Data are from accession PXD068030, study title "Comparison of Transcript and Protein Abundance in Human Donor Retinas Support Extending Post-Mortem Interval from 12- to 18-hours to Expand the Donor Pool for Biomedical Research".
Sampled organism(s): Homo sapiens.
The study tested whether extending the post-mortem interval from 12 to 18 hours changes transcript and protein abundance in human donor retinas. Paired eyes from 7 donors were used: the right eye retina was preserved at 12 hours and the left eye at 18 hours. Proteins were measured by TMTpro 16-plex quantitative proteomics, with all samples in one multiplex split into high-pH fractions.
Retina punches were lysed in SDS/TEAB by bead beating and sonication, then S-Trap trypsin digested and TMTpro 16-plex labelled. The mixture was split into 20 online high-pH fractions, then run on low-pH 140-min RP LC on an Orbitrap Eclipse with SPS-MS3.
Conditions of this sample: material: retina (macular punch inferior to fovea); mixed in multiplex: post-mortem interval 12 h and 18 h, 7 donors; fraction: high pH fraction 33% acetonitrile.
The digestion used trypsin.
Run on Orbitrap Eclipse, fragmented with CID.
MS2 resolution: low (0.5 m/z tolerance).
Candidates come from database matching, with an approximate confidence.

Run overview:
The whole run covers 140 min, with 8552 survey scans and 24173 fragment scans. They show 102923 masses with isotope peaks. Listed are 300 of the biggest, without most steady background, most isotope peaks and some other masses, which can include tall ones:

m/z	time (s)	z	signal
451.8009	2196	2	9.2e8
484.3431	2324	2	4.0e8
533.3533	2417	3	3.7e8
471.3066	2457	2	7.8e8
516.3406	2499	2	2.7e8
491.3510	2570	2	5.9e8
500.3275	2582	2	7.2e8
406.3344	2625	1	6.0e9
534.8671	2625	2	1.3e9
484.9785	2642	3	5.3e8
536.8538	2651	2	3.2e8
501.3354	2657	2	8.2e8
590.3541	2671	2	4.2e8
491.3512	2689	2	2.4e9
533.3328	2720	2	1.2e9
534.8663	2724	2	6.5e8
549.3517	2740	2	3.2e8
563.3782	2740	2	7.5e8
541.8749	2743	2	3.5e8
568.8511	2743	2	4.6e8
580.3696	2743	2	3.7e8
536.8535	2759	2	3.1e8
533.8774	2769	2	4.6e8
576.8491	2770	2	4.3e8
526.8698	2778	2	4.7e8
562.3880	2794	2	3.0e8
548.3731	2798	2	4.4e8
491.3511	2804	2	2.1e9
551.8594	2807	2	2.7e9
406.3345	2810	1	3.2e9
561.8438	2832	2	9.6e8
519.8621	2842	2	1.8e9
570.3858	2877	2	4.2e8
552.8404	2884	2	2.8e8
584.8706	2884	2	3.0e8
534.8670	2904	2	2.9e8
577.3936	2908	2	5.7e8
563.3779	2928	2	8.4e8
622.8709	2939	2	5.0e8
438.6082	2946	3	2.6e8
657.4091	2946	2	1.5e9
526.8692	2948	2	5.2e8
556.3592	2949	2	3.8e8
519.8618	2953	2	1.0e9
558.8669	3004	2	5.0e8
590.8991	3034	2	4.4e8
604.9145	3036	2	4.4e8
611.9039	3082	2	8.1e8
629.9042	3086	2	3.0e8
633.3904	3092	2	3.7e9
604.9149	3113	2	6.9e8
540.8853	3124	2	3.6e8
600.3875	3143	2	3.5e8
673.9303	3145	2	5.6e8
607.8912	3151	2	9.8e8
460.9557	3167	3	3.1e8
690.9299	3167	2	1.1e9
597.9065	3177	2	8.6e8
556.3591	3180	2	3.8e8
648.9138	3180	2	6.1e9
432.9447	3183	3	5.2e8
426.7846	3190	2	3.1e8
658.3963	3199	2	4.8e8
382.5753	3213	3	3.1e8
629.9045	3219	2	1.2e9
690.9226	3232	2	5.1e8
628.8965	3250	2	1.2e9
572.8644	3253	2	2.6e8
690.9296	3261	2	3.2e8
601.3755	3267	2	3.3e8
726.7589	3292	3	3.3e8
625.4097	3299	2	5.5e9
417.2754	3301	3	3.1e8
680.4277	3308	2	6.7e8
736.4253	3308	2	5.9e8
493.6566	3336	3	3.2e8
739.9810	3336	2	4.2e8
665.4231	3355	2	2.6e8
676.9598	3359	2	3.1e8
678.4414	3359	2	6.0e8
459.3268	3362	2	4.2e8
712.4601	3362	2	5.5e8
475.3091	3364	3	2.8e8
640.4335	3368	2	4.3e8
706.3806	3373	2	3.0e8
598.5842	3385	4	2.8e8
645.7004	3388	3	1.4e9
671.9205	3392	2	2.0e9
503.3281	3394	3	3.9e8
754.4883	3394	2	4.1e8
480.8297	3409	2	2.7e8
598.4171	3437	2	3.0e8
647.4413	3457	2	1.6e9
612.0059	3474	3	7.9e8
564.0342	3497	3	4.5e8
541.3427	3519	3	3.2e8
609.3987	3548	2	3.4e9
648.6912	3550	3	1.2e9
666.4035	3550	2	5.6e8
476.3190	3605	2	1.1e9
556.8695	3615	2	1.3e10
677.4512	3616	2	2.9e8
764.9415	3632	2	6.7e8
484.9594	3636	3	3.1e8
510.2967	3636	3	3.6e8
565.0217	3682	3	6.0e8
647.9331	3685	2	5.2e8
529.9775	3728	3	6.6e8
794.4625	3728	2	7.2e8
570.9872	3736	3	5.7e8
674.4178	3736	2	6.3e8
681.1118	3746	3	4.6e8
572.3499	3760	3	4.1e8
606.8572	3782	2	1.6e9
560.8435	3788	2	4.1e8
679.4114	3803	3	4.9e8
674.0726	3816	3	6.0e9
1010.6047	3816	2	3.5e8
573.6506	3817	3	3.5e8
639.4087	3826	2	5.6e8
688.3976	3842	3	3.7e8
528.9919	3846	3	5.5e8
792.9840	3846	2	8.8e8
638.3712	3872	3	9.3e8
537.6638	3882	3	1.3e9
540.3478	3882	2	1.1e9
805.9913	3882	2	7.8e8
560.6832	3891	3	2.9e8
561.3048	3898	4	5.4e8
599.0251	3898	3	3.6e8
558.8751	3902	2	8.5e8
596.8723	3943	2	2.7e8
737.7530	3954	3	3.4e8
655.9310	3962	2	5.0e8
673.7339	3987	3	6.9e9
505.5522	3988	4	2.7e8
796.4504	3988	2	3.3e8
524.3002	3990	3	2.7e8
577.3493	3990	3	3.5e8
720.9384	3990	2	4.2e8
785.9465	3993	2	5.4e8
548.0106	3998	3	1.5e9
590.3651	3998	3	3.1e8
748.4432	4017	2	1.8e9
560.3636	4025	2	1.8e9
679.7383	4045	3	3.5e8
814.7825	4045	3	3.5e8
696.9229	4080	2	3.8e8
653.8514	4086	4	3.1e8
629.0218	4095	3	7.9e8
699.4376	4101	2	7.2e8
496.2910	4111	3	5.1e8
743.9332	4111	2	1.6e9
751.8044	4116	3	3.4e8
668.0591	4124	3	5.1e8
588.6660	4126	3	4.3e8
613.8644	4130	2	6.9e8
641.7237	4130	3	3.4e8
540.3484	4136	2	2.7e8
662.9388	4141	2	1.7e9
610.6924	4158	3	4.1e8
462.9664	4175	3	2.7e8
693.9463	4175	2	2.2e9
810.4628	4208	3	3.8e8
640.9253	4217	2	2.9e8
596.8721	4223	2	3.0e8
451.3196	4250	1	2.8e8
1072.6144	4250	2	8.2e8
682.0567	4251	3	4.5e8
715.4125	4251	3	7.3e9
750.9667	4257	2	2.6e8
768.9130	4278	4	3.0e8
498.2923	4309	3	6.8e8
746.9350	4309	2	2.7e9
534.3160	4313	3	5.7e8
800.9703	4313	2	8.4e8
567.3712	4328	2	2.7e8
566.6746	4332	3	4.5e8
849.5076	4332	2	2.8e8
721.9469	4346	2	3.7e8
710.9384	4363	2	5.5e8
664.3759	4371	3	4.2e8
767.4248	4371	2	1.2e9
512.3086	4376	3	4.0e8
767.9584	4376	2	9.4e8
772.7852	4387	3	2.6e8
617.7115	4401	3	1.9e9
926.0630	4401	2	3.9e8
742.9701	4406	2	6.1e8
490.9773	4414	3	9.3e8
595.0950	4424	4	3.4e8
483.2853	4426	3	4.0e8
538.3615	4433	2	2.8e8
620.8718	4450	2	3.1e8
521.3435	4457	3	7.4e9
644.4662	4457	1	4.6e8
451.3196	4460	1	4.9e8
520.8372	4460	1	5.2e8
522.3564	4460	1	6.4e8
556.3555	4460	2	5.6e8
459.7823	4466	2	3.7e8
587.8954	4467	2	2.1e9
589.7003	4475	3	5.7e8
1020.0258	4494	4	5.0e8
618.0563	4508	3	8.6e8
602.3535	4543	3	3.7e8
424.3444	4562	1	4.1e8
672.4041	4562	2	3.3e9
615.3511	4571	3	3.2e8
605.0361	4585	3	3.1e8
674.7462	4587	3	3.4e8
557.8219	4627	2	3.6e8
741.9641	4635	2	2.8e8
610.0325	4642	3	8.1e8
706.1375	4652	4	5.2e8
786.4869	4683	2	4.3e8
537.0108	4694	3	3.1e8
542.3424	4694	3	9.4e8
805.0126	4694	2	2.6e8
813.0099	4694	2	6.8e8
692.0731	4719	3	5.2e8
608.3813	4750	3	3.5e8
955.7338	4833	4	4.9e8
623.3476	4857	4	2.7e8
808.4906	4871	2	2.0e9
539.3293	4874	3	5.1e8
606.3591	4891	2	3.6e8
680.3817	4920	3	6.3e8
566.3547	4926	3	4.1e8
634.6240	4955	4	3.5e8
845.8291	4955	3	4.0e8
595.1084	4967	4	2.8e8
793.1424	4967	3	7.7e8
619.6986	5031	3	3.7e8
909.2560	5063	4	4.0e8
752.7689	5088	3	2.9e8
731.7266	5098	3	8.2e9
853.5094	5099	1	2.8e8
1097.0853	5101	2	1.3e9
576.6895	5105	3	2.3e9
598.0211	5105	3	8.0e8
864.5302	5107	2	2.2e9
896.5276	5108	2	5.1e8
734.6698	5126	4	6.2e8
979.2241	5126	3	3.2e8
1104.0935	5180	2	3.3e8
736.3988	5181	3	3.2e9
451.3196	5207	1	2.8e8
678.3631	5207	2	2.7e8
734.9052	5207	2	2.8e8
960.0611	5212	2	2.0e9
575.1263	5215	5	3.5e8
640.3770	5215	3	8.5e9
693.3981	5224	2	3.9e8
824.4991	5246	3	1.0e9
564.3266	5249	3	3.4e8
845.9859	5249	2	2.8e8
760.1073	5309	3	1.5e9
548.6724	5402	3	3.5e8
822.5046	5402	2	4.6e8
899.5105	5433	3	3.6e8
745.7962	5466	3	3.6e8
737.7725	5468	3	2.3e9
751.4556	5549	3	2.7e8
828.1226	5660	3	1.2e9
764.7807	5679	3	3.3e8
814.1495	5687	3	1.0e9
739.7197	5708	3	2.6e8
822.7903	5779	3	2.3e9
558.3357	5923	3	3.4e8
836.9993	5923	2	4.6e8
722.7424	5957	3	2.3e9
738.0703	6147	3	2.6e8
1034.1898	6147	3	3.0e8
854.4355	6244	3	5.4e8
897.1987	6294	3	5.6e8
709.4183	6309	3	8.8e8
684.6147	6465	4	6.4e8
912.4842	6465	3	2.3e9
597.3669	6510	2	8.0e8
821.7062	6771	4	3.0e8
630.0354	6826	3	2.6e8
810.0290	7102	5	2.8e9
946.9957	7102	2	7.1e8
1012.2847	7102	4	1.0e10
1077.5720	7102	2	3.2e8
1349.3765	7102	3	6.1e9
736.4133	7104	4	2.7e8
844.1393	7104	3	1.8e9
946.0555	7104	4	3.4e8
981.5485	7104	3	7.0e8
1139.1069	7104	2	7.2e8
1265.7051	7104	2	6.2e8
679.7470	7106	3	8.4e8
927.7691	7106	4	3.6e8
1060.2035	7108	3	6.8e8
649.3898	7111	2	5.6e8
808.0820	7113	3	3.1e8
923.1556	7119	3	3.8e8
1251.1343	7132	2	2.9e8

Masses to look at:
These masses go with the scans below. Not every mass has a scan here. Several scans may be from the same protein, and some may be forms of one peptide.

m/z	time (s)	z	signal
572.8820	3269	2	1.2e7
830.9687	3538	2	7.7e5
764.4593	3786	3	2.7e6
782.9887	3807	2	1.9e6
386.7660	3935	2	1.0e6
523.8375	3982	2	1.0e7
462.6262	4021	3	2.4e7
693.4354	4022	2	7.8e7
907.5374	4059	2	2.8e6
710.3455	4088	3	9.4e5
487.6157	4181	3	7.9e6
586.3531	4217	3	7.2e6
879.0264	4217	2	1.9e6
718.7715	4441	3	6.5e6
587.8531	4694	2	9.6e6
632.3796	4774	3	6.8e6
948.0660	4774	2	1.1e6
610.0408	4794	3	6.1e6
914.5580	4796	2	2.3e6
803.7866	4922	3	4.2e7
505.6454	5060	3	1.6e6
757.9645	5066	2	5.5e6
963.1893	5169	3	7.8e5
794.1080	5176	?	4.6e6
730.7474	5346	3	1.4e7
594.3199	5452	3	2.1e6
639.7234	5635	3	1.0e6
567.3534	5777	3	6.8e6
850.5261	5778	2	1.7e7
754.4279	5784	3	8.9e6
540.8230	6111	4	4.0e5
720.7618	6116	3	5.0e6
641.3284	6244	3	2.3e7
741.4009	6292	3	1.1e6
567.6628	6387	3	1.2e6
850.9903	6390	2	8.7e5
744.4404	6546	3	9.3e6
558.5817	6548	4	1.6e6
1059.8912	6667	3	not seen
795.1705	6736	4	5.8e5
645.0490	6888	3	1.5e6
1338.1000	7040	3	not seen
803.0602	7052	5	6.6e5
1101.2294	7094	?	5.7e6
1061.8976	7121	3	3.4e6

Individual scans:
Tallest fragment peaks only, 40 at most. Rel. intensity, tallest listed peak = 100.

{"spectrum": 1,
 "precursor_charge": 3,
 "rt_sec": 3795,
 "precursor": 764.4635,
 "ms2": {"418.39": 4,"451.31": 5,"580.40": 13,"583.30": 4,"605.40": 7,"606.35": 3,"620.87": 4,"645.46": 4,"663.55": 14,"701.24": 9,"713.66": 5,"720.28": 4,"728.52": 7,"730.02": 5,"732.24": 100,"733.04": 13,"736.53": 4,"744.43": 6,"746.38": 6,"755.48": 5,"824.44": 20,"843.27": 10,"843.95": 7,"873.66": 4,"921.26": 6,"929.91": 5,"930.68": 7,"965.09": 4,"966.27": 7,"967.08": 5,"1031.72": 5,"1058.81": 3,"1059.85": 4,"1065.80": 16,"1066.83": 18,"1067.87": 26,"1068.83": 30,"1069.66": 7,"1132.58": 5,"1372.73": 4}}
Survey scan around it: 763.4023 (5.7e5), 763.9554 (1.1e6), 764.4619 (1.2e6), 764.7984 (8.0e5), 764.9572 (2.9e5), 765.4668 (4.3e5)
Marked peaks: 451.31 y1; 580.40 y2; 824.44 y9++; 873.66 y10++; 929.91 y11++; 645.46 b3; 744.43 b4; 1132.58 b8
Best match: [TMTpro]-QLVVTATDK[TMTpro]FEK[TMTpro] (confidence 90%)

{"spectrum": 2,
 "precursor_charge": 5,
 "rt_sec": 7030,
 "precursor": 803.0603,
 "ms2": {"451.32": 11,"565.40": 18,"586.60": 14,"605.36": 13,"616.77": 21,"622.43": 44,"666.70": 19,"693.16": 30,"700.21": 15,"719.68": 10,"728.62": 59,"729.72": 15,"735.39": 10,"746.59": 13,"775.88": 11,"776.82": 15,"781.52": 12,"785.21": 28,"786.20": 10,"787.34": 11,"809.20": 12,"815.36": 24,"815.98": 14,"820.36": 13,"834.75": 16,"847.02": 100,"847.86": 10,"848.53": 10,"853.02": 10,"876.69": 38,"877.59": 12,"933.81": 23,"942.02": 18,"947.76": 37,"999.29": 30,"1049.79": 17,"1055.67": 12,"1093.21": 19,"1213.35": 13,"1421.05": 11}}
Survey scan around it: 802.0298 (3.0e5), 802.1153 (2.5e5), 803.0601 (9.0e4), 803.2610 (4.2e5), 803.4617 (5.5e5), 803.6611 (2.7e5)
Marked peaks: 451.32 y1; 565.40 y2; 622.43 y3; 735.39 y4; 848.53 y5; 586.60 y8++; 693.16 y10++; 728.62 y11++; 785.21 y12++; 775.88 b8++; 933.81 b11++; 999.29 b12++; 1049.79 b13++; 1421.05 b20++; 605.36 y3-NH3; 1213.35 b16-H2O++
Best match: [TMTpro]-LLESK[TMTpro]EELDSLMTDETIANVPILILGNK[TMTpro] (confidence 99%)

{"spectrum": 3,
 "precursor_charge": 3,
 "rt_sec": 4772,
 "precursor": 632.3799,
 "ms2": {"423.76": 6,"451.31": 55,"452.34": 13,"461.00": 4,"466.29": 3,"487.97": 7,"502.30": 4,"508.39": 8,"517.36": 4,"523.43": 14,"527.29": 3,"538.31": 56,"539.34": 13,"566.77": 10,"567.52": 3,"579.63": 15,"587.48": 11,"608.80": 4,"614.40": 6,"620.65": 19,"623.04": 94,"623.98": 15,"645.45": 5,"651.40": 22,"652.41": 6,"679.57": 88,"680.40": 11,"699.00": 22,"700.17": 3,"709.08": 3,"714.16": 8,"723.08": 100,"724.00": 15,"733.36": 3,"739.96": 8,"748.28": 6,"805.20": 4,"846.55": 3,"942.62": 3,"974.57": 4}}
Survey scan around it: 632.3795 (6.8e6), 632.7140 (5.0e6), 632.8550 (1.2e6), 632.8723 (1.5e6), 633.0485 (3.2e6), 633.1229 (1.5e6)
Marked peaks: 451.31 y1; 538.31 y2; 651.40 y3; 733.36 b3; 846.55 b4; 974.57 b5; 487.97 b5++; 523.43 b6++; 587.48 b7++; 623.04 b8++; 679.57 b9++; 723.08 b10++; 452.34 y1 iso1; 539.34 y2 iso1; 652.41 y3 iso1
Best match: [TMTpro]-WELLQAQALSK[TMTpro] (confidence 99%)

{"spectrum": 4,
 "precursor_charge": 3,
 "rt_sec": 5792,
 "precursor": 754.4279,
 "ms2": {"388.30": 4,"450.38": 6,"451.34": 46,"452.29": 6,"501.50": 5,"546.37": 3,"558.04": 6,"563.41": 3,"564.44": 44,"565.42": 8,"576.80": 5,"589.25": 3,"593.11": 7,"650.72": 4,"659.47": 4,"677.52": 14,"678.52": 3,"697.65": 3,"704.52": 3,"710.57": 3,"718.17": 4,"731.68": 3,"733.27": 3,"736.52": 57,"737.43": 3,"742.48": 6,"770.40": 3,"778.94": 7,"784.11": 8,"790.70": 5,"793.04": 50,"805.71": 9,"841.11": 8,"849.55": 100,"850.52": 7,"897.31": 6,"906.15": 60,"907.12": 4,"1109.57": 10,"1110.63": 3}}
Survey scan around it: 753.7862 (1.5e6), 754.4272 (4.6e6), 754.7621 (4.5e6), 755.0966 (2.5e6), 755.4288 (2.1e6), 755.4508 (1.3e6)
Marked peaks: 451.34 y1; 564.44 y2; 677.52 y3; 790.70 y4; 576.80 y7++; 1109.57 b7; 736.52 b10++; 793.04 b11++; 849.55 b12++; 906.15 b13++; 659.47 y3-H2O; 452.29 y1 iso1; 565.42 y2 iso1; 678.52 y3 iso1; 1110.63 b7 iso1
Best match: [TMTpro]-LSDFNDITNM[Oxidation]LLLK[TMTpro] (confidence 90%)

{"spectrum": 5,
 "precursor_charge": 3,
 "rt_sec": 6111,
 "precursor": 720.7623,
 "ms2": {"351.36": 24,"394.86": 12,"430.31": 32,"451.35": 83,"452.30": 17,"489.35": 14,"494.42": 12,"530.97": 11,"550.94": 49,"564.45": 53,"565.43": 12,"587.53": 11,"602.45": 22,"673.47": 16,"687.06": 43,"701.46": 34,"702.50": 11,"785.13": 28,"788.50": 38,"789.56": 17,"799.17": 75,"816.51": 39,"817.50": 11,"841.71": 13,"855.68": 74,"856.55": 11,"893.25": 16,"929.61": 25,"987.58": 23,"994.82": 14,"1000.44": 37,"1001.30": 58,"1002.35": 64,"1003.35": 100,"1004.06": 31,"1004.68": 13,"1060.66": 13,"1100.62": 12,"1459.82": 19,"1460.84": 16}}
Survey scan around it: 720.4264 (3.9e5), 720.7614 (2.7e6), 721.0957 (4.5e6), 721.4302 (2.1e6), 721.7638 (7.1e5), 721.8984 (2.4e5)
Marked peaks: 451.35 y1; 564.45 y2; 701.46 y3; 351.36 y3++; 816.51 y4; 929.61 y5; 1060.66 y6; 530.97 y6++; 587.53 y7++; 687.06 y9++; 893.25 y13++; 489.35 b2; 602.45 b3; 673.47 b4; 788.50 b5; 394.86 b5++; 430.31 b6++; 987.58 b7; 494.42 b7++; 1100.62 b8; 550.94 b8++; 1459.82 b11; 799.17 b12++; 855.68 b13++; 452.30 y1 iso1; 565.43 y2 iso1; 702.50 y3 iso1; 789.56 b5 iso1; 817.50 y4 iso1; 1460.84 b11 iso1
Best match: [TMTpro]-ALLADAQLMLDHLK[TMTpro] (confidence 99%)

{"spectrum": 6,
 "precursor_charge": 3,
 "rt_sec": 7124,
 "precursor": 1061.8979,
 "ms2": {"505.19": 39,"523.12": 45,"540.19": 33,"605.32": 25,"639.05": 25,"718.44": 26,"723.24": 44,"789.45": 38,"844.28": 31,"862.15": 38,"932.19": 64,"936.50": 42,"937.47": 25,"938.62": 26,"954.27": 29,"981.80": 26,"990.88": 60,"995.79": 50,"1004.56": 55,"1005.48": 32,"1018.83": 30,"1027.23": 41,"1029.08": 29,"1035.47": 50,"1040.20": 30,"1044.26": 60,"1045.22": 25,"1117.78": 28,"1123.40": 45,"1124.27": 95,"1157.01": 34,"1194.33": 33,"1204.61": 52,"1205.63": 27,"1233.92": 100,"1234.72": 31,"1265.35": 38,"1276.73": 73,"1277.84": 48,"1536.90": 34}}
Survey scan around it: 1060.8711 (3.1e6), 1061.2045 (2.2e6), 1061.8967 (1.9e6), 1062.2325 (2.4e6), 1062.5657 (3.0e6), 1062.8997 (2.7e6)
Marked peaks: 605.32 y5; 718.44 y6; 789.45 y7; 1004.56 y9; 1117.78 y10; 1204.61 y11; 954.27 y17++; 1276.73 b9; 639.05 b9++; 1536.90 b11; 990.88 b15++; 1233.92 b20++; 932.19 b14-H2O++; 981.80 b15-H2O++; 1005.48 y9 iso1; 1205.63 y11 iso1; 1277.84 b9 iso1
Best match: [TMTpro]-DLGM[Oxidation]VVDLIFLNTEVSLSQALEDVSR (confidence 90%)

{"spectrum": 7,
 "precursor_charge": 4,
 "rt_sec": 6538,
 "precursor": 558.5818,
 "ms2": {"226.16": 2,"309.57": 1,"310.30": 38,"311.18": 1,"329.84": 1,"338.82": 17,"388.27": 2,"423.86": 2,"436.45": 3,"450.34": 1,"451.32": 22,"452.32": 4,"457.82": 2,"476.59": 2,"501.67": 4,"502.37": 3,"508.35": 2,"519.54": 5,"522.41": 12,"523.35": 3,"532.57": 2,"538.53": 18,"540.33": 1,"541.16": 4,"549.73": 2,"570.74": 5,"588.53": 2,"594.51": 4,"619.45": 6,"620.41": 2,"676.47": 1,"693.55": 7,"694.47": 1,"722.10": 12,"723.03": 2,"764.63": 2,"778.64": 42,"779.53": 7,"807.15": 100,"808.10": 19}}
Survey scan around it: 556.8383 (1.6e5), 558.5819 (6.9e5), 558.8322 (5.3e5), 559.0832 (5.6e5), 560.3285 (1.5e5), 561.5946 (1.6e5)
Marked peaks: 451.32 y1; 522.41 y2; 619.45 y3; 310.30 y3++; 338.82 y4++; 452.32 b1; 722.10 b10++; 778.64 b11++; 807.15 b12++; 523.35 y2 iso1; 620.41 y3 iso1
Best match: [TMTpro]-FIQEIEHALGLGPAK[TMTpro] (confidence 99%)

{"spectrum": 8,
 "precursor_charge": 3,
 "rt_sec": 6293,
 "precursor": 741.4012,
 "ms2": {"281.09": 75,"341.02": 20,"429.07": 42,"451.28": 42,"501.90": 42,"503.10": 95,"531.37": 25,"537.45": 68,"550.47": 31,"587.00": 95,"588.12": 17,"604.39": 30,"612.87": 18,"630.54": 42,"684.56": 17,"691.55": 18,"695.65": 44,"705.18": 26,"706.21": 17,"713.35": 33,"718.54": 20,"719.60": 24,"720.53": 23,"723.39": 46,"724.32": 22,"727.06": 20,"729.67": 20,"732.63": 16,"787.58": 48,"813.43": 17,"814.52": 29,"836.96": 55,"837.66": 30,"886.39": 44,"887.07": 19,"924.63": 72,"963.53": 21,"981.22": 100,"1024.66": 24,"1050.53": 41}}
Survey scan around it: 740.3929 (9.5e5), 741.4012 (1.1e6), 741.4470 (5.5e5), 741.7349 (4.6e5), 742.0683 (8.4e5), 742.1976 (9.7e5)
Marked peaks: 963.53 y8; 1050.53 y9; 705.18 y13++; 604.39 b3; 814.52 b5; 587.00 b9++; 630.54 b10++; 924.63 b15++; 981.22 b16++; 1024.66 b17++
Best match: [TMTpro]-VTVPLMGAVSDLC[Carbamidomethyl]EALSR (confidence 60%); none of these (confidence 40%)

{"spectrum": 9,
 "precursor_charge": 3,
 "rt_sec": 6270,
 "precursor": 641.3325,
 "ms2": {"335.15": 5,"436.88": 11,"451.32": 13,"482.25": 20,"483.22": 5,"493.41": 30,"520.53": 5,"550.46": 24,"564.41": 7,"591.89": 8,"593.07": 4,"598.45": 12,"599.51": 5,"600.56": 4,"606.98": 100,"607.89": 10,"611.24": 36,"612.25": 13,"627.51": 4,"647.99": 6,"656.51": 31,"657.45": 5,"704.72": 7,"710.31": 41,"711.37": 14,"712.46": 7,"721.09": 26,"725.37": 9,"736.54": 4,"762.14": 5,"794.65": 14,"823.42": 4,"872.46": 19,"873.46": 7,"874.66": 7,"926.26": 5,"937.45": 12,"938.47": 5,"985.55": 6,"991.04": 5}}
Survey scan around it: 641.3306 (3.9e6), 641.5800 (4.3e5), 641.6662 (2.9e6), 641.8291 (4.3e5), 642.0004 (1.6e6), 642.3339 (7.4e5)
Marked peaks: 335.15 y2; 482.25 y3; 611.24 y4; 710.31 y5; 823.42 y6; 937.45 y7; 725.37 b4; 872.46 b5; 436.88 b5++; 985.55 b6; 493.41 b6++; 550.46 b7++; 606.98 b8++; 656.51 b9++; 721.09 b10++; 794.65 b11++; 483.22 y3 iso1; 612.25 y4 iso1; 711.37 y5 iso1; 873.46 b5 iso1; 938.47 y7 iso1
Best match: [TMTpro]-DFSAFINLVEFC[Carbamidomethyl]R (confidence 99%)

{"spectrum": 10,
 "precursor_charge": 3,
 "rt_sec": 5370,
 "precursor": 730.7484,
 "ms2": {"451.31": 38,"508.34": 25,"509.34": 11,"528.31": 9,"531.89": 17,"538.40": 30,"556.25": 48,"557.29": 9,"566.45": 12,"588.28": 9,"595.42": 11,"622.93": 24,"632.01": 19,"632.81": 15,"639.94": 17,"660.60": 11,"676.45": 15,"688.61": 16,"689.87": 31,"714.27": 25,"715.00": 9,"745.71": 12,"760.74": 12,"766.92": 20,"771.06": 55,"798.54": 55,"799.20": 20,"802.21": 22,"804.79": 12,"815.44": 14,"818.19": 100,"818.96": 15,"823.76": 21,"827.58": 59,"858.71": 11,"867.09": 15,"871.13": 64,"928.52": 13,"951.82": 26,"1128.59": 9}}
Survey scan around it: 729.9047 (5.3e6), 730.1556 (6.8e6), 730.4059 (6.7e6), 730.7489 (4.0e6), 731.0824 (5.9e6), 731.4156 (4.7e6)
Marked peaks: 588.28 y5; 815.44 y7; 928.52 y8; 1128.59 y10; 818.19 y15++; 556.25 b3; 531.89 b8++; 632.01 b10++; 688.61 b11++; 745.71 b12++; 802.21 b13++; 858.71 b14++; 951.82 b16++; 538.40 b3-H2O; 566.45 b9-H2O++; 622.93 b10-H2O++; 528.31 a3; 557.29 b3 iso1
Best match: [TMTpro]-GGHPPAIQSLINLLADNR (confidence 90%)

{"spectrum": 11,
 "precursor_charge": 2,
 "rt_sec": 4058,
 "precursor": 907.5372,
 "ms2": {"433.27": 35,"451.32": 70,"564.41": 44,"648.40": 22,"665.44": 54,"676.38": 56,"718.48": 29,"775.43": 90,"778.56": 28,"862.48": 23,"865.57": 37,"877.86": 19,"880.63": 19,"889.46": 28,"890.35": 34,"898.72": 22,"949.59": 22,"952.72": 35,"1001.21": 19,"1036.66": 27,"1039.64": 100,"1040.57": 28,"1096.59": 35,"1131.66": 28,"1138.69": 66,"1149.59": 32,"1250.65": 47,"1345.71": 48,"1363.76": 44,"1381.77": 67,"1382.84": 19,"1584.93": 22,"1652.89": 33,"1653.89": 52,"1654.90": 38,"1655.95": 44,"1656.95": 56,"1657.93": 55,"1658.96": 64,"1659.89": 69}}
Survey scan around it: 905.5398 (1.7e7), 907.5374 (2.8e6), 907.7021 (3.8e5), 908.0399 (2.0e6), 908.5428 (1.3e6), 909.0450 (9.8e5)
Marked peaks: 451.32 y1; 564.41 y2; 665.44 y3; 778.56 y4; 865.57 y5; 952.72 y6; 1039.64 y7; 1138.69 y8; 1381.77 y10; 433.27 b1; 676.38 b3; 775.43 b4; 862.48 b5; 949.59 b6; 1036.66 b7; 1149.59 b8; 1250.65 b9; 1363.76 b10; 1131.66 b8-H2O; 1345.71 b10-H2O; 648.40 a3; 898.72 precursor-H2O++; 1040.57 y7 iso1; 1382.84 y10 iso1
Best match: [TMTpro]-QGWVSSSLTLK[TMTpro] (confidence 99%)

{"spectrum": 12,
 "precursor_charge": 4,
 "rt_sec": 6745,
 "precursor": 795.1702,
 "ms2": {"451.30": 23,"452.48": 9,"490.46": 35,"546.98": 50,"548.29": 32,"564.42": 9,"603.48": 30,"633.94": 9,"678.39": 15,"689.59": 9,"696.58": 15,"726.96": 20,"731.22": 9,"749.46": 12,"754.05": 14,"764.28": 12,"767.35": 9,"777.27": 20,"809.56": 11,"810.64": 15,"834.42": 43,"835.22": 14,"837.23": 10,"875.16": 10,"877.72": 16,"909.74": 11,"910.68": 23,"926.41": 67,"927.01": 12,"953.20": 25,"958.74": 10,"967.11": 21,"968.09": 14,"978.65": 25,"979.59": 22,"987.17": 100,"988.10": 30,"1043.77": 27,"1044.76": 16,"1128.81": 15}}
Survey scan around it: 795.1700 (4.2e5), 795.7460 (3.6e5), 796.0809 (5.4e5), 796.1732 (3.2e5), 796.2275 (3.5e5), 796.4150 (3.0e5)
Marked peaks: 678.39 y5; 749.46 y6; 958.74 y16++; 987.17 y17++; 1043.77 y18++; 1128.81 y20++; 809.56 b4; 490.46 b6++; 546.98 b7++; 603.48 b8++
Best match: [TMTpro]-VYELLGLLGEVHPSEM[Oxidation]INNAENLFR (confidence 90%)

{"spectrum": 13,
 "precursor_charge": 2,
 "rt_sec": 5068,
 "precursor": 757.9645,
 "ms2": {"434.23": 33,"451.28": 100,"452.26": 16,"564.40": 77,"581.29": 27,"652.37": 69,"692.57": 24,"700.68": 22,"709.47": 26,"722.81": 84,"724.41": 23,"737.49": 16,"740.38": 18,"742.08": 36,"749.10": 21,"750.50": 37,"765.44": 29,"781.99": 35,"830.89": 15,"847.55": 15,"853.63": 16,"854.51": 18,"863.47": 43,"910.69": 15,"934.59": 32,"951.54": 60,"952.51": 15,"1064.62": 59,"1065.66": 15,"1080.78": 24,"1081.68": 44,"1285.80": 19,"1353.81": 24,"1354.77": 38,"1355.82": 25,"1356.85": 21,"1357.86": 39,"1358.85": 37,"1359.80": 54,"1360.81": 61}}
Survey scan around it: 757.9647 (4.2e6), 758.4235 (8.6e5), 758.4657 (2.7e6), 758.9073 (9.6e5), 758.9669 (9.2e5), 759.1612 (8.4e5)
Marked peaks: 451.28 y1; 564.40 y2; 750.50 y3; 863.47 y4; 934.59 y5; 1081.68 y6; 434.23 b1; 581.29 b2; 652.37 b3; 765.44 b4; 951.54 b5; 1064.62 b6; 737.49 a4; 749.10 precursor-H2O++; 452.26 y1 iso1; 952.51 b5 iso1; 1065.66 b6 iso1
Best match: [TMTpro]-EFALWLK[TMTpro] (confidence 99%)

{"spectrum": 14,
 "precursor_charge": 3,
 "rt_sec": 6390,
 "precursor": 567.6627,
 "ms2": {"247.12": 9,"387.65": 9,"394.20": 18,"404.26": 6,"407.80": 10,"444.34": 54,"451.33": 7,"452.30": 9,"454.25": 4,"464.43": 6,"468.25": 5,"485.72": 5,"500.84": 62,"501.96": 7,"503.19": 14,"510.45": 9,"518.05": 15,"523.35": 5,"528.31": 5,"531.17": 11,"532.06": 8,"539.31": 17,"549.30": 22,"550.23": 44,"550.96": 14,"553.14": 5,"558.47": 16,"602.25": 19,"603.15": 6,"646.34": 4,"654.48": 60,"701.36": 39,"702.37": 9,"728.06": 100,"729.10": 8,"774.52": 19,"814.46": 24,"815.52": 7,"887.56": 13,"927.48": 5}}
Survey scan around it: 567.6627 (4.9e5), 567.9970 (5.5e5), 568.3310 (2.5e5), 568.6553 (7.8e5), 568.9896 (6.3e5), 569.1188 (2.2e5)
Marked peaks: 247.12 y2; 394.20 y3; 531.17 y4; 602.25 y5; 701.36 y6; 814.46 y7; 407.80 y7++; 927.48 y8; 464.43 y8++; 528.31 y9++; 404.26 b1; 646.34 b3; 774.52 b4; 887.56 b5; 444.34 b5++; 500.84 b6++; 550.23 b7++; 654.48 b9++; 728.06 b10++; 603.15 y5 iso1; 702.37 y6 iso1; 815.52 y7 iso1
Best match: [TMTpro]-VLEQLIVAHFPM (confidence 99%)

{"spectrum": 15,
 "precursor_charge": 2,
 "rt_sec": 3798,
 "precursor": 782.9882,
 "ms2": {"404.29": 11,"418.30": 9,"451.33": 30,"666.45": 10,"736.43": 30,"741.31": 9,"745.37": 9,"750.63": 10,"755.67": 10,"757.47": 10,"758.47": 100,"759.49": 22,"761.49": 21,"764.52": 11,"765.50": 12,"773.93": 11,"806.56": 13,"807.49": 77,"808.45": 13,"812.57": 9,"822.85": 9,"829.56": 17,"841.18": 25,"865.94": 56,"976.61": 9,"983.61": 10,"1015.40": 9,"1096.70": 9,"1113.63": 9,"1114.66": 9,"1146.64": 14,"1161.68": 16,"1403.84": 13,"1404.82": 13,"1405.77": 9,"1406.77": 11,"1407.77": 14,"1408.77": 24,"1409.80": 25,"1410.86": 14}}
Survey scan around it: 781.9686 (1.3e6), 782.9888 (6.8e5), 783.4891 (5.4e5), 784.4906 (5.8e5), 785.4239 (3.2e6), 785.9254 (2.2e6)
Marked peaks: 451.33 y1; 758.47 y4; 829.56 y5; 976.61 y6; 1161.68 y9; 404.29 b1; 736.43 b5; 807.49 b6; 1114.66 b9; 812.57 y5-NH3; 983.61 b8-H2O; 1096.70 b9-H2O; 773.93 precursor-H2O++; 759.49 y4 iso1; 808.45 b6 iso1
Best match: [TMTpro]-VGGAFAPPLK[TMTpro] (confidence 99%)

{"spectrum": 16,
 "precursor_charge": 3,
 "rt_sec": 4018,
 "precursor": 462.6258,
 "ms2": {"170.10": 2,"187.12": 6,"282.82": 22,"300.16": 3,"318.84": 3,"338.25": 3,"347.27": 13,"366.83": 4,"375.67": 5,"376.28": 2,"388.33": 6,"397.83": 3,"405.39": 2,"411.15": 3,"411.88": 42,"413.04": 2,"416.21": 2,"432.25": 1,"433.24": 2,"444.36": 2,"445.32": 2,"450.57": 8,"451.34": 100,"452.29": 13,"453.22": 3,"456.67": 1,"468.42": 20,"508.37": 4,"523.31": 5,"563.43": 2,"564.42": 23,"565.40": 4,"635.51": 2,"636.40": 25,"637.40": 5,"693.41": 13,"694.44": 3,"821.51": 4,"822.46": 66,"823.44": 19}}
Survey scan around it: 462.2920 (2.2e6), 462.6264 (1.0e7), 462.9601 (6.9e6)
Marked peaks: 451.34 y1; 564.42 y2; 282.82 y2++; 375.67 y4++; 376.28 b1; 523.31 b2; 636.40 b3; 822.46 b5; 411.88 b5++; 468.42 b6++; 366.83 y4-H2O++; 347.27 b4++ or y3++; 693.41 y3 or b4; 452.29 y1 iso1; 565.40 y2 iso1; 637.40 b3 iso1; 823.44 b5 iso1
Best match: [TMTpro]-AFLGELK[TMTpro] (confidence 99%)

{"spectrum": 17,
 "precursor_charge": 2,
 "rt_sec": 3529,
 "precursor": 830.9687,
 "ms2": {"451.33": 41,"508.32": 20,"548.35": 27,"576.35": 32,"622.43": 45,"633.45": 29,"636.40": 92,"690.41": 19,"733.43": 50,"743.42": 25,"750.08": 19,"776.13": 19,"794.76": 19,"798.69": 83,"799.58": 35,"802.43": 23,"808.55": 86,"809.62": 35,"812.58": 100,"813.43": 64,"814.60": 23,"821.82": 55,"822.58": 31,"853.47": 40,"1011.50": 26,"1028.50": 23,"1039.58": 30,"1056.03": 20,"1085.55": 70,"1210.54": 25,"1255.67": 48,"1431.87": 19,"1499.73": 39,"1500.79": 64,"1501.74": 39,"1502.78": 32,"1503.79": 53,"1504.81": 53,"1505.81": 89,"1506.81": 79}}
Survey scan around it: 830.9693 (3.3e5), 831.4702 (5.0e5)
Marked peaks: 451.33 y1; 622.43 y3; 808.55 y4; 1028.50 y6; 1085.55 y7; 1255.67 y9; 576.35 b3; 633.45 b4; 690.41 b5; 853.47 b6; 1039.58 b7; 1210.54 b9; 1011.50 y6-NH3; 548.35 a3 or y2-NH3; 821.82 precursor-H2O++; 809.62 y4 iso1
Best match: [TMTpro]-TGLGGYWGNK[TMTpro] (confidence 99%)

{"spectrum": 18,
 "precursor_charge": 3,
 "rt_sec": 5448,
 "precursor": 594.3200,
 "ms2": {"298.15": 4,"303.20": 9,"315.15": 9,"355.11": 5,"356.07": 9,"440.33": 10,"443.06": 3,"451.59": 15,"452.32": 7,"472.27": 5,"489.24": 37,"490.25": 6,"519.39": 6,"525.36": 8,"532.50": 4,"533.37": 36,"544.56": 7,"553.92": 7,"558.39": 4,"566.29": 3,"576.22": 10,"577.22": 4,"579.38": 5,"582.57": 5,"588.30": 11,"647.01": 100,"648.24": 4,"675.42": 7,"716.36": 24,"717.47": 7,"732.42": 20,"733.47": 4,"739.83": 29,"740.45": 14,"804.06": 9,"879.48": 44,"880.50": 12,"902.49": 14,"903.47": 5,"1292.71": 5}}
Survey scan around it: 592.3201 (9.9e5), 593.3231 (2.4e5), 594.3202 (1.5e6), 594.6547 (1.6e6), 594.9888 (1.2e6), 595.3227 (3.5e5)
Marked peaks: 303.20 y2; 489.24 y3; 588.30 y4; 716.36 y5; 902.49 y6; 451.59 y6++; 525.36 y7++; 553.92 y8++; 675.42 b4; 732.42 b5; 879.48 b6; 440.33 b6++; 1292.71 b9; 647.01 b9++; 739.83 b10++; 804.06 b11++; 472.27 y3-NH3; 576.22 a3; 533.37 b2 or b7++; 490.25 y3 iso1; 717.47 y5 iso1; 733.47 b5 iso1; 880.50 b6 iso1; 903.47 y6 iso1
Best match: [TMTpro]-LDAAGFWQVWQR (confidence 99%)

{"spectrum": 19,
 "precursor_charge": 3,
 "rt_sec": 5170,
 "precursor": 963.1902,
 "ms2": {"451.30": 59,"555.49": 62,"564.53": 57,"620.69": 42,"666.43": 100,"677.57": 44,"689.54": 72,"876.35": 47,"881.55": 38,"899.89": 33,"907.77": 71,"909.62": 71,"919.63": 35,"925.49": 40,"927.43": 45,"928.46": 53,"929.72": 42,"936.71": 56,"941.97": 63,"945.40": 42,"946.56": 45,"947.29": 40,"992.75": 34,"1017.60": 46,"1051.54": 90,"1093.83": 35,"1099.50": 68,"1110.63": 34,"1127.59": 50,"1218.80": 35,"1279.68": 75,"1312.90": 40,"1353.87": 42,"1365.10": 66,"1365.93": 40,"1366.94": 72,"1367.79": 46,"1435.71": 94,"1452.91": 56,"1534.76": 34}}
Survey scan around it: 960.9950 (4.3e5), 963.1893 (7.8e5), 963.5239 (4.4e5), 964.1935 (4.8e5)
Marked peaks: 451.30 y1; 689.54 y3; 1279.68 y8; 1435.71 y10; 1534.76 y11; 666.43 b3; 1127.59 b7; 1353.87 b9; 1452.91 b10; 928.46 b14++; 946.56 b6-H2O; 1110.63 b7-NH3; 919.63 b14-H2O++
Best match: [TMTpro]-TLFPNSYLLVGVC[Carbamidomethyl]SDDLTHK[TMTpro] (confidence 90%)

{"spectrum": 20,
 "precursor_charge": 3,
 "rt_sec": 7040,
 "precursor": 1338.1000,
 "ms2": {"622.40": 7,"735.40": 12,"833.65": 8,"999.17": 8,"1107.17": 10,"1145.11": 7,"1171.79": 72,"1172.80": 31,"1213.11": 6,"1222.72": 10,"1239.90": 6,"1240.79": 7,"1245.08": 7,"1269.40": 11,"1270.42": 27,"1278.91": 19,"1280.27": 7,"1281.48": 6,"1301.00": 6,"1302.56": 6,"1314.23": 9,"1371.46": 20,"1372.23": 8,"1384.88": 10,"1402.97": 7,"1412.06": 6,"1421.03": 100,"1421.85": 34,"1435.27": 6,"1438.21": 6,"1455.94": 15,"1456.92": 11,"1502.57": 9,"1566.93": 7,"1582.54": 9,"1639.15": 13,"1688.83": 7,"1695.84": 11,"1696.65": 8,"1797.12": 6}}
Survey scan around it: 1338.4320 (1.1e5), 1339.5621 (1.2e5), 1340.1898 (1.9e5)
Marked peaks: 622.40 y3; 735.40 y4; 1171.79 y8; 1384.88 y10; 1455.94 y11; 833.65 b9++; 1107.17 b14++; 1314.23 b18++; 1371.46 b19++; 1421.03 b20++; 1582.54 b23++; 1639.15 b24++; 1695.84 b25++; 1213.11 b16-H2O++; 1278.91 b17++ or y21-H2O++; 1172.80 y8 iso1; 1456.92 y11 iso1
Best match: [TMTpro]-LLESK[TMTpro]EELDSLMTDETIANVPILILGNK[TMTpro] isolated at M+1 (confidence 90%)

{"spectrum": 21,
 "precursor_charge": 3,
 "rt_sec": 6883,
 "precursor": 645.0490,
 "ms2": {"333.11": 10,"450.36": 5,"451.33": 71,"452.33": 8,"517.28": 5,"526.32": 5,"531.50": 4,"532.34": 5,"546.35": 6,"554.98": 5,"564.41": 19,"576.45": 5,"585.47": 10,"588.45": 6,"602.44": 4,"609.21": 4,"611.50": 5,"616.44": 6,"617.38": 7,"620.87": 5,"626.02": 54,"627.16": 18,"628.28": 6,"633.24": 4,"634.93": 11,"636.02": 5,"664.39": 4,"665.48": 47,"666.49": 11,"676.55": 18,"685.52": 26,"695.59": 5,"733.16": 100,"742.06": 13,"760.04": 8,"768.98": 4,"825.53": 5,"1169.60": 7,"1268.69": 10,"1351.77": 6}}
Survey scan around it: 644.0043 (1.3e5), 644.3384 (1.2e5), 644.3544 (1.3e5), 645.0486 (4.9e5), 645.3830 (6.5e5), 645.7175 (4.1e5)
Marked peaks: 451.33 y1; 564.41 y2; 665.48 y3; 333.11 y3++; 554.98 y7++; 611.50 y8++; 768.98 y10++; 526.32 b5; 1169.60 b10; 585.47 b10++; 1268.69 b11; 634.93 b11++; 685.52 b12++; 742.06 b13++; 602.44 y8-H2O++; 695.59 y9-H2O++; 760.04 y10-H2O++; 576.45 b10-H2O++; 626.02 b11-H2O++; 1351.77 b12-H2O; 676.55 b12-H2O++; 733.16 b13-H2O++; 452.33 y1 iso1; 666.49 y3 iso1
Best match: LGLIEWLENTVTLK[TMTpro] (confidence 99%)

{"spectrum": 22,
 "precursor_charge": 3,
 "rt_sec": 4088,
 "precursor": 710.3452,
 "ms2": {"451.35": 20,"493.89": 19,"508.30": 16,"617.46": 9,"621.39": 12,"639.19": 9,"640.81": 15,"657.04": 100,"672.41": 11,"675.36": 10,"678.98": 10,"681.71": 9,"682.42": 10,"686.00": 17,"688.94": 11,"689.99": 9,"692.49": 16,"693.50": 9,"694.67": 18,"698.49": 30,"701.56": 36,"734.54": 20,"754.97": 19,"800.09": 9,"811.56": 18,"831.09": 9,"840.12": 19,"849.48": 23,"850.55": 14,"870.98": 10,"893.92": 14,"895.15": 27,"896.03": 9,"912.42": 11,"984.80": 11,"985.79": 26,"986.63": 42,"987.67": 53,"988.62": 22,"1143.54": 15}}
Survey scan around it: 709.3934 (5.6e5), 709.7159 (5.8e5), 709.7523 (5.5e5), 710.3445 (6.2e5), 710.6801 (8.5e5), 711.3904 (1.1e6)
Marked peaks: 508.30 y3; 621.39 y4; 734.54 y5; 849.48 y6; 986.63 y7; 493.89 y7++; 639.19 b3; 1143.54 b8; 640.81 b9++; 698.49 b10++; 754.97 b11++; 811.56 b12++; 850.55 y6 iso1
Best match: [TMTpro]-SC[Carbamidomethyl]SSSC[Carbamidomethyl]AVHDLIFWR (confidence 90%)

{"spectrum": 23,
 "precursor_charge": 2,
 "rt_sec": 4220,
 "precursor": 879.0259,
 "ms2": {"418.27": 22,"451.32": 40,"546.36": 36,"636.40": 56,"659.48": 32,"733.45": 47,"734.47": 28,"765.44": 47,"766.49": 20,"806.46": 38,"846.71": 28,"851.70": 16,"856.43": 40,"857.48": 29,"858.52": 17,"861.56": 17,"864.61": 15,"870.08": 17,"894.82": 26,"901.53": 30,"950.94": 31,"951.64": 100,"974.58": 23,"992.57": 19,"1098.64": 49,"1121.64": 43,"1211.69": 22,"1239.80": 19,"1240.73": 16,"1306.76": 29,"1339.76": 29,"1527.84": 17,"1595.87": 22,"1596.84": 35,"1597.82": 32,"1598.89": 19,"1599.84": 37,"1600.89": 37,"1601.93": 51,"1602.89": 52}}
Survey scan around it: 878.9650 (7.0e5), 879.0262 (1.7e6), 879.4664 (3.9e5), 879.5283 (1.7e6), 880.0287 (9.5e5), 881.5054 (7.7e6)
Marked peaks: 451.32 y1; 636.40 y3; 765.44 y4; 864.61 y5; 951.64 y6; 1098.64 y7; 1211.69 y8; 1339.76 y9; 418.27 b1; 546.36 b2; 659.48 b3; 806.46 b4; 992.57 b6; 1121.64 b7; 1306.76 b9; 974.58 b6-H2O; 870.08 precursor-H2O++; 766.49 y4 iso1
Best match: [TMTpro]-LQIFSVEGQK[TMTpro] (confidence 99%)

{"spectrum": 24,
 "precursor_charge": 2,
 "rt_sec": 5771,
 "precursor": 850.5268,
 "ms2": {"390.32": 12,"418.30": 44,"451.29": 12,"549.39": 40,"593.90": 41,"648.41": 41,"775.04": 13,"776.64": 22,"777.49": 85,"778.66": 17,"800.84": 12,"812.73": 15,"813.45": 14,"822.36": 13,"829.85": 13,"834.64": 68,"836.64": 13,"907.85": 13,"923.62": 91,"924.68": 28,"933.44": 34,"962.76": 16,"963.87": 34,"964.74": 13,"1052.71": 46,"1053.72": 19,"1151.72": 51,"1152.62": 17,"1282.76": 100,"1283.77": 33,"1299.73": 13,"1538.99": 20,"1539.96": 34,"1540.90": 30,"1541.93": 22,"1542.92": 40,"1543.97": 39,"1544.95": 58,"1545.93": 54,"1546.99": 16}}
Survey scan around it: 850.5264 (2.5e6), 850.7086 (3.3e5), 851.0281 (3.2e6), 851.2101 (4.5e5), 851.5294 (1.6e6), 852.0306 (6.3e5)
Marked peaks: 923.62 y8; 1052.71 y9; 1151.72 y10; 1282.76 y11; 418.30 b1; 549.39 b2; 648.41 b3; 777.49 b4; 1299.73 b9; 390.32 a1; 778.66 b4 iso1; 924.68 y8 iso1; 1053.72 y9 iso1; 1152.62 y10 iso1; 1283.77 y11 iso1
Best match: [TMTpro]-LMVEPLQAILIR (confidence 90%)

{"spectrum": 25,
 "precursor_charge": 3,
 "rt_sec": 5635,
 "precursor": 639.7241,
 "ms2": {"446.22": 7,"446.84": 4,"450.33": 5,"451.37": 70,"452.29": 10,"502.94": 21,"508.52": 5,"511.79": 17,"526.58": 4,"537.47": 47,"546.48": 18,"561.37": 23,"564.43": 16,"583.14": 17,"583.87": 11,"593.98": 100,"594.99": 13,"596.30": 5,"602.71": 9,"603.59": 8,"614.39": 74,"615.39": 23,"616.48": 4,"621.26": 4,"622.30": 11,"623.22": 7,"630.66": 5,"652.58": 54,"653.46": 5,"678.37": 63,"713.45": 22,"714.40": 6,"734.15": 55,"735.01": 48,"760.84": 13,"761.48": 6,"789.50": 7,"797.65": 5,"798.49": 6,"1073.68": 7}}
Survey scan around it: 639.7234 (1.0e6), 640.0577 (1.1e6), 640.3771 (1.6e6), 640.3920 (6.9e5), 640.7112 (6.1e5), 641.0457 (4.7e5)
Marked peaks: 451.37 y1; 614.39 y2; 713.45 y3; 446.22 b6++; 502.94 b7++; 546.48 b8++; 602.71 b9++; 652.58 b10++; 734.15 b11++; 596.30 y2-H2O; 561.37 y7-H2O++; 1073.68 b8-H2O; 537.47 b8-H2O++; 593.98 b9-H2O++; 452.29 y1 iso1; 615.39 y2 iso1; 714.40 y3 iso1
Best match: [TMTpro]-SVGTELLSLVYK[TMTpro] (confidence 90%)

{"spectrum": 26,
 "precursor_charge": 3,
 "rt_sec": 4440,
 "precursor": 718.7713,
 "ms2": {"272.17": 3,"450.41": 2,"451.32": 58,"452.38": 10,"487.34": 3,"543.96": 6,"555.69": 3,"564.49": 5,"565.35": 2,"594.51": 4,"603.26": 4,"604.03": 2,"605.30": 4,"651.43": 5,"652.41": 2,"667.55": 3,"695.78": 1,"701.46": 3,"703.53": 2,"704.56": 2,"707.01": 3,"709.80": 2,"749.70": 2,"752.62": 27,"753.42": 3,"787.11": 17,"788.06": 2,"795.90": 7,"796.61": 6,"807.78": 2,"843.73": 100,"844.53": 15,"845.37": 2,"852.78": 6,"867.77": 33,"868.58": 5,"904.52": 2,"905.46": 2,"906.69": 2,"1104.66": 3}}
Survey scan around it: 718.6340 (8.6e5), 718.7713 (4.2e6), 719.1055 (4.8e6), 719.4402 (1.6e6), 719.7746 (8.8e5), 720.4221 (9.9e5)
Marked peaks: 451.32 y1; 564.49 y2; 651.43 y3; 904.52 b6; 1104.66 b8; 603.26 b9++; 667.55 b10++; 752.62 b12++; 795.90 b13++; 852.78 b14++; 487.34 b7-H2O++; 543.96 b8-H2O++; 594.51 b9-H2O++; 787.11 b13-H2O++; 843.73 b14-H2O++; 452.38 y1 iso1; 565.35 y2 iso1; 652.41 y3 iso1
Best match: [TMTpro]-LTGSQLSITQVASIK[TMTpro] (confidence 90%)

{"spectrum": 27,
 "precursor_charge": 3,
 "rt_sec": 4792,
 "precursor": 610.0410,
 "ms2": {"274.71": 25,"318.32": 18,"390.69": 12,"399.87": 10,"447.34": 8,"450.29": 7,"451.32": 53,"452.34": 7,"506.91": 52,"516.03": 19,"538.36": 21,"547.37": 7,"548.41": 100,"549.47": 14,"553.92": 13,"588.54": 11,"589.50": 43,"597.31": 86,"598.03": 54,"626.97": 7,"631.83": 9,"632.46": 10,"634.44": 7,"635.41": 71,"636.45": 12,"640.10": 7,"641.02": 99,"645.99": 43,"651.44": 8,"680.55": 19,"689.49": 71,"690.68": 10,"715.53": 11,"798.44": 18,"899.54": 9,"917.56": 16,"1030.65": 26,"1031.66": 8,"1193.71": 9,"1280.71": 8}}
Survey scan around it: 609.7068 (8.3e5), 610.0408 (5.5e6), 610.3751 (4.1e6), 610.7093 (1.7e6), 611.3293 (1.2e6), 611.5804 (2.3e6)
Marked peaks: 451.32 y1; 548.41 y2; 274.71 y2++; 635.41 y3; 318.32 y3++; 798.44 y4; 399.87 y4++; 715.53 b4; 917.56 b6; 1030.65 b7; 516.03 b7++; 1193.71 b8; 597.31 b8++; 1280.71 b9; 641.02 b9++; 689.49 b10++; 447.34 y5-H2O++; 899.54 b6-H2O; 450.29 b6-H2O++; 506.91 b7-H2O++; 588.54 b8-H2O++; 631.83 b9-H2O++; 680.55 b10-H2O++; 452.34 y1 iso1; 549.47 y2 iso1; 636.45 y3 iso1; 1031.66 b7 iso1
Best match: [TMTpro]-LLALN[Deamidated]SLYSPK[TMTpro] (confidence 95%)

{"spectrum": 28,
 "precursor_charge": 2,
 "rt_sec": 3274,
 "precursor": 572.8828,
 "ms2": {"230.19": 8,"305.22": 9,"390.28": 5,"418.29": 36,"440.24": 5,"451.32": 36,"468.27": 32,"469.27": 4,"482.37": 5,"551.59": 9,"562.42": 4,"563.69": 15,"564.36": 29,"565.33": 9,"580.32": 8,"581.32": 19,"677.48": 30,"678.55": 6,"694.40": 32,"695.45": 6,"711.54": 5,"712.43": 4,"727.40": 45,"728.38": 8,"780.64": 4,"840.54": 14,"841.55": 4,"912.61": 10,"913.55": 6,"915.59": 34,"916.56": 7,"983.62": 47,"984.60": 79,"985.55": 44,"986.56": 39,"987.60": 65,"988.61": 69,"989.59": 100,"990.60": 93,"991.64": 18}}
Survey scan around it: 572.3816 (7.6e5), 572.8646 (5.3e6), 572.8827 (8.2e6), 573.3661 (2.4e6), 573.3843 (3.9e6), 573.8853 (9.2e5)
Marked peaks: none
Best match: unidentified

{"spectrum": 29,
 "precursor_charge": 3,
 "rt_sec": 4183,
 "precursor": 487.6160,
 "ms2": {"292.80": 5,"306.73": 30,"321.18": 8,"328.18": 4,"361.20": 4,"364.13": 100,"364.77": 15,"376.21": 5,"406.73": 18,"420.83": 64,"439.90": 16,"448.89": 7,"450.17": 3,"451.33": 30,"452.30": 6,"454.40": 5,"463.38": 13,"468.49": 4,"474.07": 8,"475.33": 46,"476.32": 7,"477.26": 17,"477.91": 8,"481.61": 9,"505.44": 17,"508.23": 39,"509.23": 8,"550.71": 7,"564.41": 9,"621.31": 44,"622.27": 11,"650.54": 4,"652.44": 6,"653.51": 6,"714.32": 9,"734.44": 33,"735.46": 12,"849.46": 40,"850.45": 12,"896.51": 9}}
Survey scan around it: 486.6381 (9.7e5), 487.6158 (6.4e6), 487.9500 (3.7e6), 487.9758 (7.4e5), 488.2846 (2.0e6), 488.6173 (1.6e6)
Against scan 22, the neutral mass is about 668.19 Da lighter. Recurring here: scan 22's y3, y4, y5 and y6. Shifted by that mass, divided by the ion's charge: that scan's b8 to 475.33 (b2 here), b9++ to 306.73 (b3++ here), b10++ to 364.13 (b4++ here), b11++ to 420.83 (b5++ here), b12++ to 477.26 (b6++ here).
Marked peaks: 361.20 y2; 508.23 y3; 621.31 y4; 734.44 y5; 849.46 y6; 376.21 b1; 475.33 b2; 306.73 b3++; 364.13 b4++; 420.83 b5++; 477.26 b6++; 468.49 b6-H2O++; 481.61 precursor-H2O+++; 476.32 b2 iso1; 509.23 y3 iso1; 622.27 y4 iso1; 735.46 y5 iso1; 850.45 y6 iso1
Best match: [TMTpro]-AVHDLIFWR (confidence 99%)

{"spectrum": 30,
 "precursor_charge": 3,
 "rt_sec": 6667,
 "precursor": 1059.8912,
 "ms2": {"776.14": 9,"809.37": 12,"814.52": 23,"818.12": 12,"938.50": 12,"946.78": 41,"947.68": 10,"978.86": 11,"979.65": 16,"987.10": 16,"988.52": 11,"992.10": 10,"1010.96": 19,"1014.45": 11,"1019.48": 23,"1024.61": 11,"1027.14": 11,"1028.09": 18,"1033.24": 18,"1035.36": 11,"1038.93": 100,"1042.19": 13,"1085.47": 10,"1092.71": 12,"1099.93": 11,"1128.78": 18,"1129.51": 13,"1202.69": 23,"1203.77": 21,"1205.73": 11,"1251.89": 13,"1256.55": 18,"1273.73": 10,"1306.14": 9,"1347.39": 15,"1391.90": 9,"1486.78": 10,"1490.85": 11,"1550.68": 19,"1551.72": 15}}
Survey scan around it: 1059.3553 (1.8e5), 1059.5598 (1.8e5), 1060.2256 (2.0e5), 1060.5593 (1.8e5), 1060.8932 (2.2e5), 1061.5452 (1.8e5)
Same neutral mass as scan 12, in a different charge state. Shared peaks include that scan's b4, y17++ and y20++.
Marked peaks: 1550.68 y13; 776.14 y13++; 987.10 y17++; 1099.93 y19++; 1128.78 y20++; 809.37 b4; 979.65 b6; 1092.71 b7; 1205.73 b8; 1391.90 b10; 1490.85 b11; 814.52 b12++; 1306.14 y23++ or b21-H2O++; 1551.72 y13 iso1
Best match: [TMTpro]-VYELLGLLGEVHPSEM[Oxidation]INNAENLFR (confidence 90%)

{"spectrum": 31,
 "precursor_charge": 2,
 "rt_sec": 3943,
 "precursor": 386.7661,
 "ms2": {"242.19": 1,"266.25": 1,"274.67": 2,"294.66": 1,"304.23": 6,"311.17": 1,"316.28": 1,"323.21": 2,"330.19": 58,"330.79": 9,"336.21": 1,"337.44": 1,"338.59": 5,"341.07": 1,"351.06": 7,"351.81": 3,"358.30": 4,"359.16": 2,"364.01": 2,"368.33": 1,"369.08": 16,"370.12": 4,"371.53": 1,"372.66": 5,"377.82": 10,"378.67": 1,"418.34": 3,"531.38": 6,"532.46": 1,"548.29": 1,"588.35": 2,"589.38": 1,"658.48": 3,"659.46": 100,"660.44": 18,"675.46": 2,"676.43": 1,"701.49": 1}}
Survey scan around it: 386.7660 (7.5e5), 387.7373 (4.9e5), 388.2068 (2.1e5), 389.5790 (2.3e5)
Marked peaks: none
Best match: unassigned

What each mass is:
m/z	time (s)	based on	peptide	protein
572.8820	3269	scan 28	not assigned	-
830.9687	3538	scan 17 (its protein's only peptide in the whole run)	[TMTpro]-TGLGGYWGNK[TMTpro]	INPP5J (rests on one peptide)
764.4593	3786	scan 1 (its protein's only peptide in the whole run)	[TMTpro]-QLVVTATDK[TMTpro]FEK[TMTpro]	ARHGAP5 (rests on one peptide)
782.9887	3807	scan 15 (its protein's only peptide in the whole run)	[TMTpro]-VGGAFAPPLK[TMTpro]	CHD9 (rests on one peptide)
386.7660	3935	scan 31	not assigned	-
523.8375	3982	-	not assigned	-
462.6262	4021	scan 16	[TMTpro]-AFLGELK[TMTpro]	PRKDC
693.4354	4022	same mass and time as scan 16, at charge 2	[TMTpro]-AFLGELK[TMTpro]	PRKDC
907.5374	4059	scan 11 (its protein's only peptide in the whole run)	[TMTpro]-QGWVSSSLTLK[TMTpro]	BCAM (rests on one peptide)
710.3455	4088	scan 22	[TMTpro]-SC[Carbamidomethyl]SSSC[Carbamidomethyl]AVHDLIFWR	RTN3 (or a close relative)
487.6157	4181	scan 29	[TMTpro]-AVHDLIFWR	RTN3 (or a close relative)
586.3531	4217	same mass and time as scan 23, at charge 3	[TMTpro]-LQIFSVEGQK[TMTpro]	SMCHD1
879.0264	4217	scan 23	[TMTpro]-LQIFSVEGQK[TMTpro]	SMCHD1
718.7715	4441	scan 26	[TMTpro]-LTGSQLSITQVASIK[TMTpro]	RASAL2
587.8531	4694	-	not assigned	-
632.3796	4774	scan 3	[TMTpro]-WELLQAQALSK[TMTpro]	SYNE1
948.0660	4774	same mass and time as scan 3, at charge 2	[TMTpro]-WELLQAQALSK[TMTpro]	SYNE1
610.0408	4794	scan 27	[TMTpro]-LLALN[Deamidated]SLYSPK[TMTpro]	PRKDC
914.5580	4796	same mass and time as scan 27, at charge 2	[TMTpro]-LLALN[Deamidated]SLYSPK[TMTpro]	PRKDC
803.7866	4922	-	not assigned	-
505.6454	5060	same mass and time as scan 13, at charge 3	[TMTpro]-EFALWLK[TMTpro]	SMCHD1
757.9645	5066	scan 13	[TMTpro]-EFALWLK[TMTpro]	SMCHD1
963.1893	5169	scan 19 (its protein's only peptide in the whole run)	[TMTpro]-TLFPNSYLLVGVC[Carbamidomethyl]SDDLTHK[TMTpro]	PCYT1B (rests on one peptide)
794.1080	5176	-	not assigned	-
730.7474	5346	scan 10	[TMTpro]-GGHPPAIQSLINLLADNR	NCOA5
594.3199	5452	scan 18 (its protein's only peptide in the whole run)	[TMTpro]-LDAAGFWQVWQR	SCGN (rests on one peptide)
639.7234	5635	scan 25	[TMTpro]-SVGTELLSLVYK[TMTpro]	PRKDC
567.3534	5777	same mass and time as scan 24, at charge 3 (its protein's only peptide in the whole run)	[TMTpro]-LMVEPLQAILIR	CUL2 (rests on one peptide)
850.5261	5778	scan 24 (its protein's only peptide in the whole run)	[TMTpro]-LMVEPLQAILIR	CUL2 (rests on one peptide)
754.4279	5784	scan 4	[TMTpro]-LSDFNDITNM[Oxidation]LLLK[TMTpro]	PRKDC
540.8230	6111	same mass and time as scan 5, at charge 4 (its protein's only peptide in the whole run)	[TMTpro]-ALLADAQLMLDHLK[TMTpro]	MYO18A (rests on one peptide)
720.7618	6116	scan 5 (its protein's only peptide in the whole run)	[TMTpro]-ALLADAQLMLDHLK[TMTpro]	MYO18A (rests on one peptide)
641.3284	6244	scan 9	[TMTpro]-DFSAFINLVEFC[Carbamidomethyl]R	PRKDC
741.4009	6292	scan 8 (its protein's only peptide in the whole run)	[TMTpro]-VTVPLMGAVSDLC[Carbamidomethyl]EALSR (uncertain)	USP4, if the peptide is right (rests on one peptide)
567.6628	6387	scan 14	[TMTpro]-VLEQLIVAHFPM	PRKDC
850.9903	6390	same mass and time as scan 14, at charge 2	[TMTpro]-VLEQLIVAHFPM	PRKDC
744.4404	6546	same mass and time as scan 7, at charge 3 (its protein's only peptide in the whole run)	[TMTpro]-FIQEIEHALGLGPAK[TMTpro]	EXOC4 (rests on one peptide)
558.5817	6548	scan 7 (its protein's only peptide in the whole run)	[TMTpro]-FIQEIEHALGLGPAK[TMTpro]	EXOC4 (rests on one peptide)
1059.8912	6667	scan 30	[TMTpro]-VYELLGLLGEVHPSEM[Oxidation]INNAENLFR	PRKDC
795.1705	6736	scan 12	[TMTpro]-VYELLGLLGEVHPSEM[Oxidation]INNAENLFR	PRKDC
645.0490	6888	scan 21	LGLIEWLENTVTLK[TMTpro]	PRKDC
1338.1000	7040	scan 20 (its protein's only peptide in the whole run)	[TMTpro]-LLESK[TMTpro]EELDSLMTDETIANVPILILGNK[TMTpro] isolated at M+1	SAR1B (rests on one peptide)
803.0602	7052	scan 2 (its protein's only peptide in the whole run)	[TMTpro]-LLESK[TMTpro]EELDSLMTDETIANVPILILGNK[TMTpro]	SAR1B (rests on one peptide)
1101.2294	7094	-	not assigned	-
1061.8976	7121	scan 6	[TMTpro]-DLGM[Oxidation]VVDLIFLNTEVSLSQALEDVSR	NCOA5

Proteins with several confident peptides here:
- Scans 4, 9, 12, 14, 16, 21, 25, 27 and 30: 8 peptides of DNA-dependent protein kinase catalytic subunit (PRKDC, P78527). These scans cover residues 174-205, 619-631, 1478-1489, 1713-1724, 2539-2549, 3656-3669 and 3800-3813 of its 4128 residues.
- Scans 6 and 10: 2 peptides of Nuclear receptor coactivator 5 (NCOA5, Q9HCD5). These scans cover residues 222-247 and 336-353 of its 579 residues.
- Scans 13 and 23: 2 peptides of Structural maintenance of chromosomes flexible hinge domain-containing protein 1 (SMCHD1, A6NHR9). These scans cover residues 558-564 and 1039-1048 of its 2005 residues.
- Scans 22 and 29: 2 peptides of Isoform 3 of Reticulon-3 (RTN3, O95197-3). These scans cover residues 41-55 of its 236 residues. Each could also come from a close relative.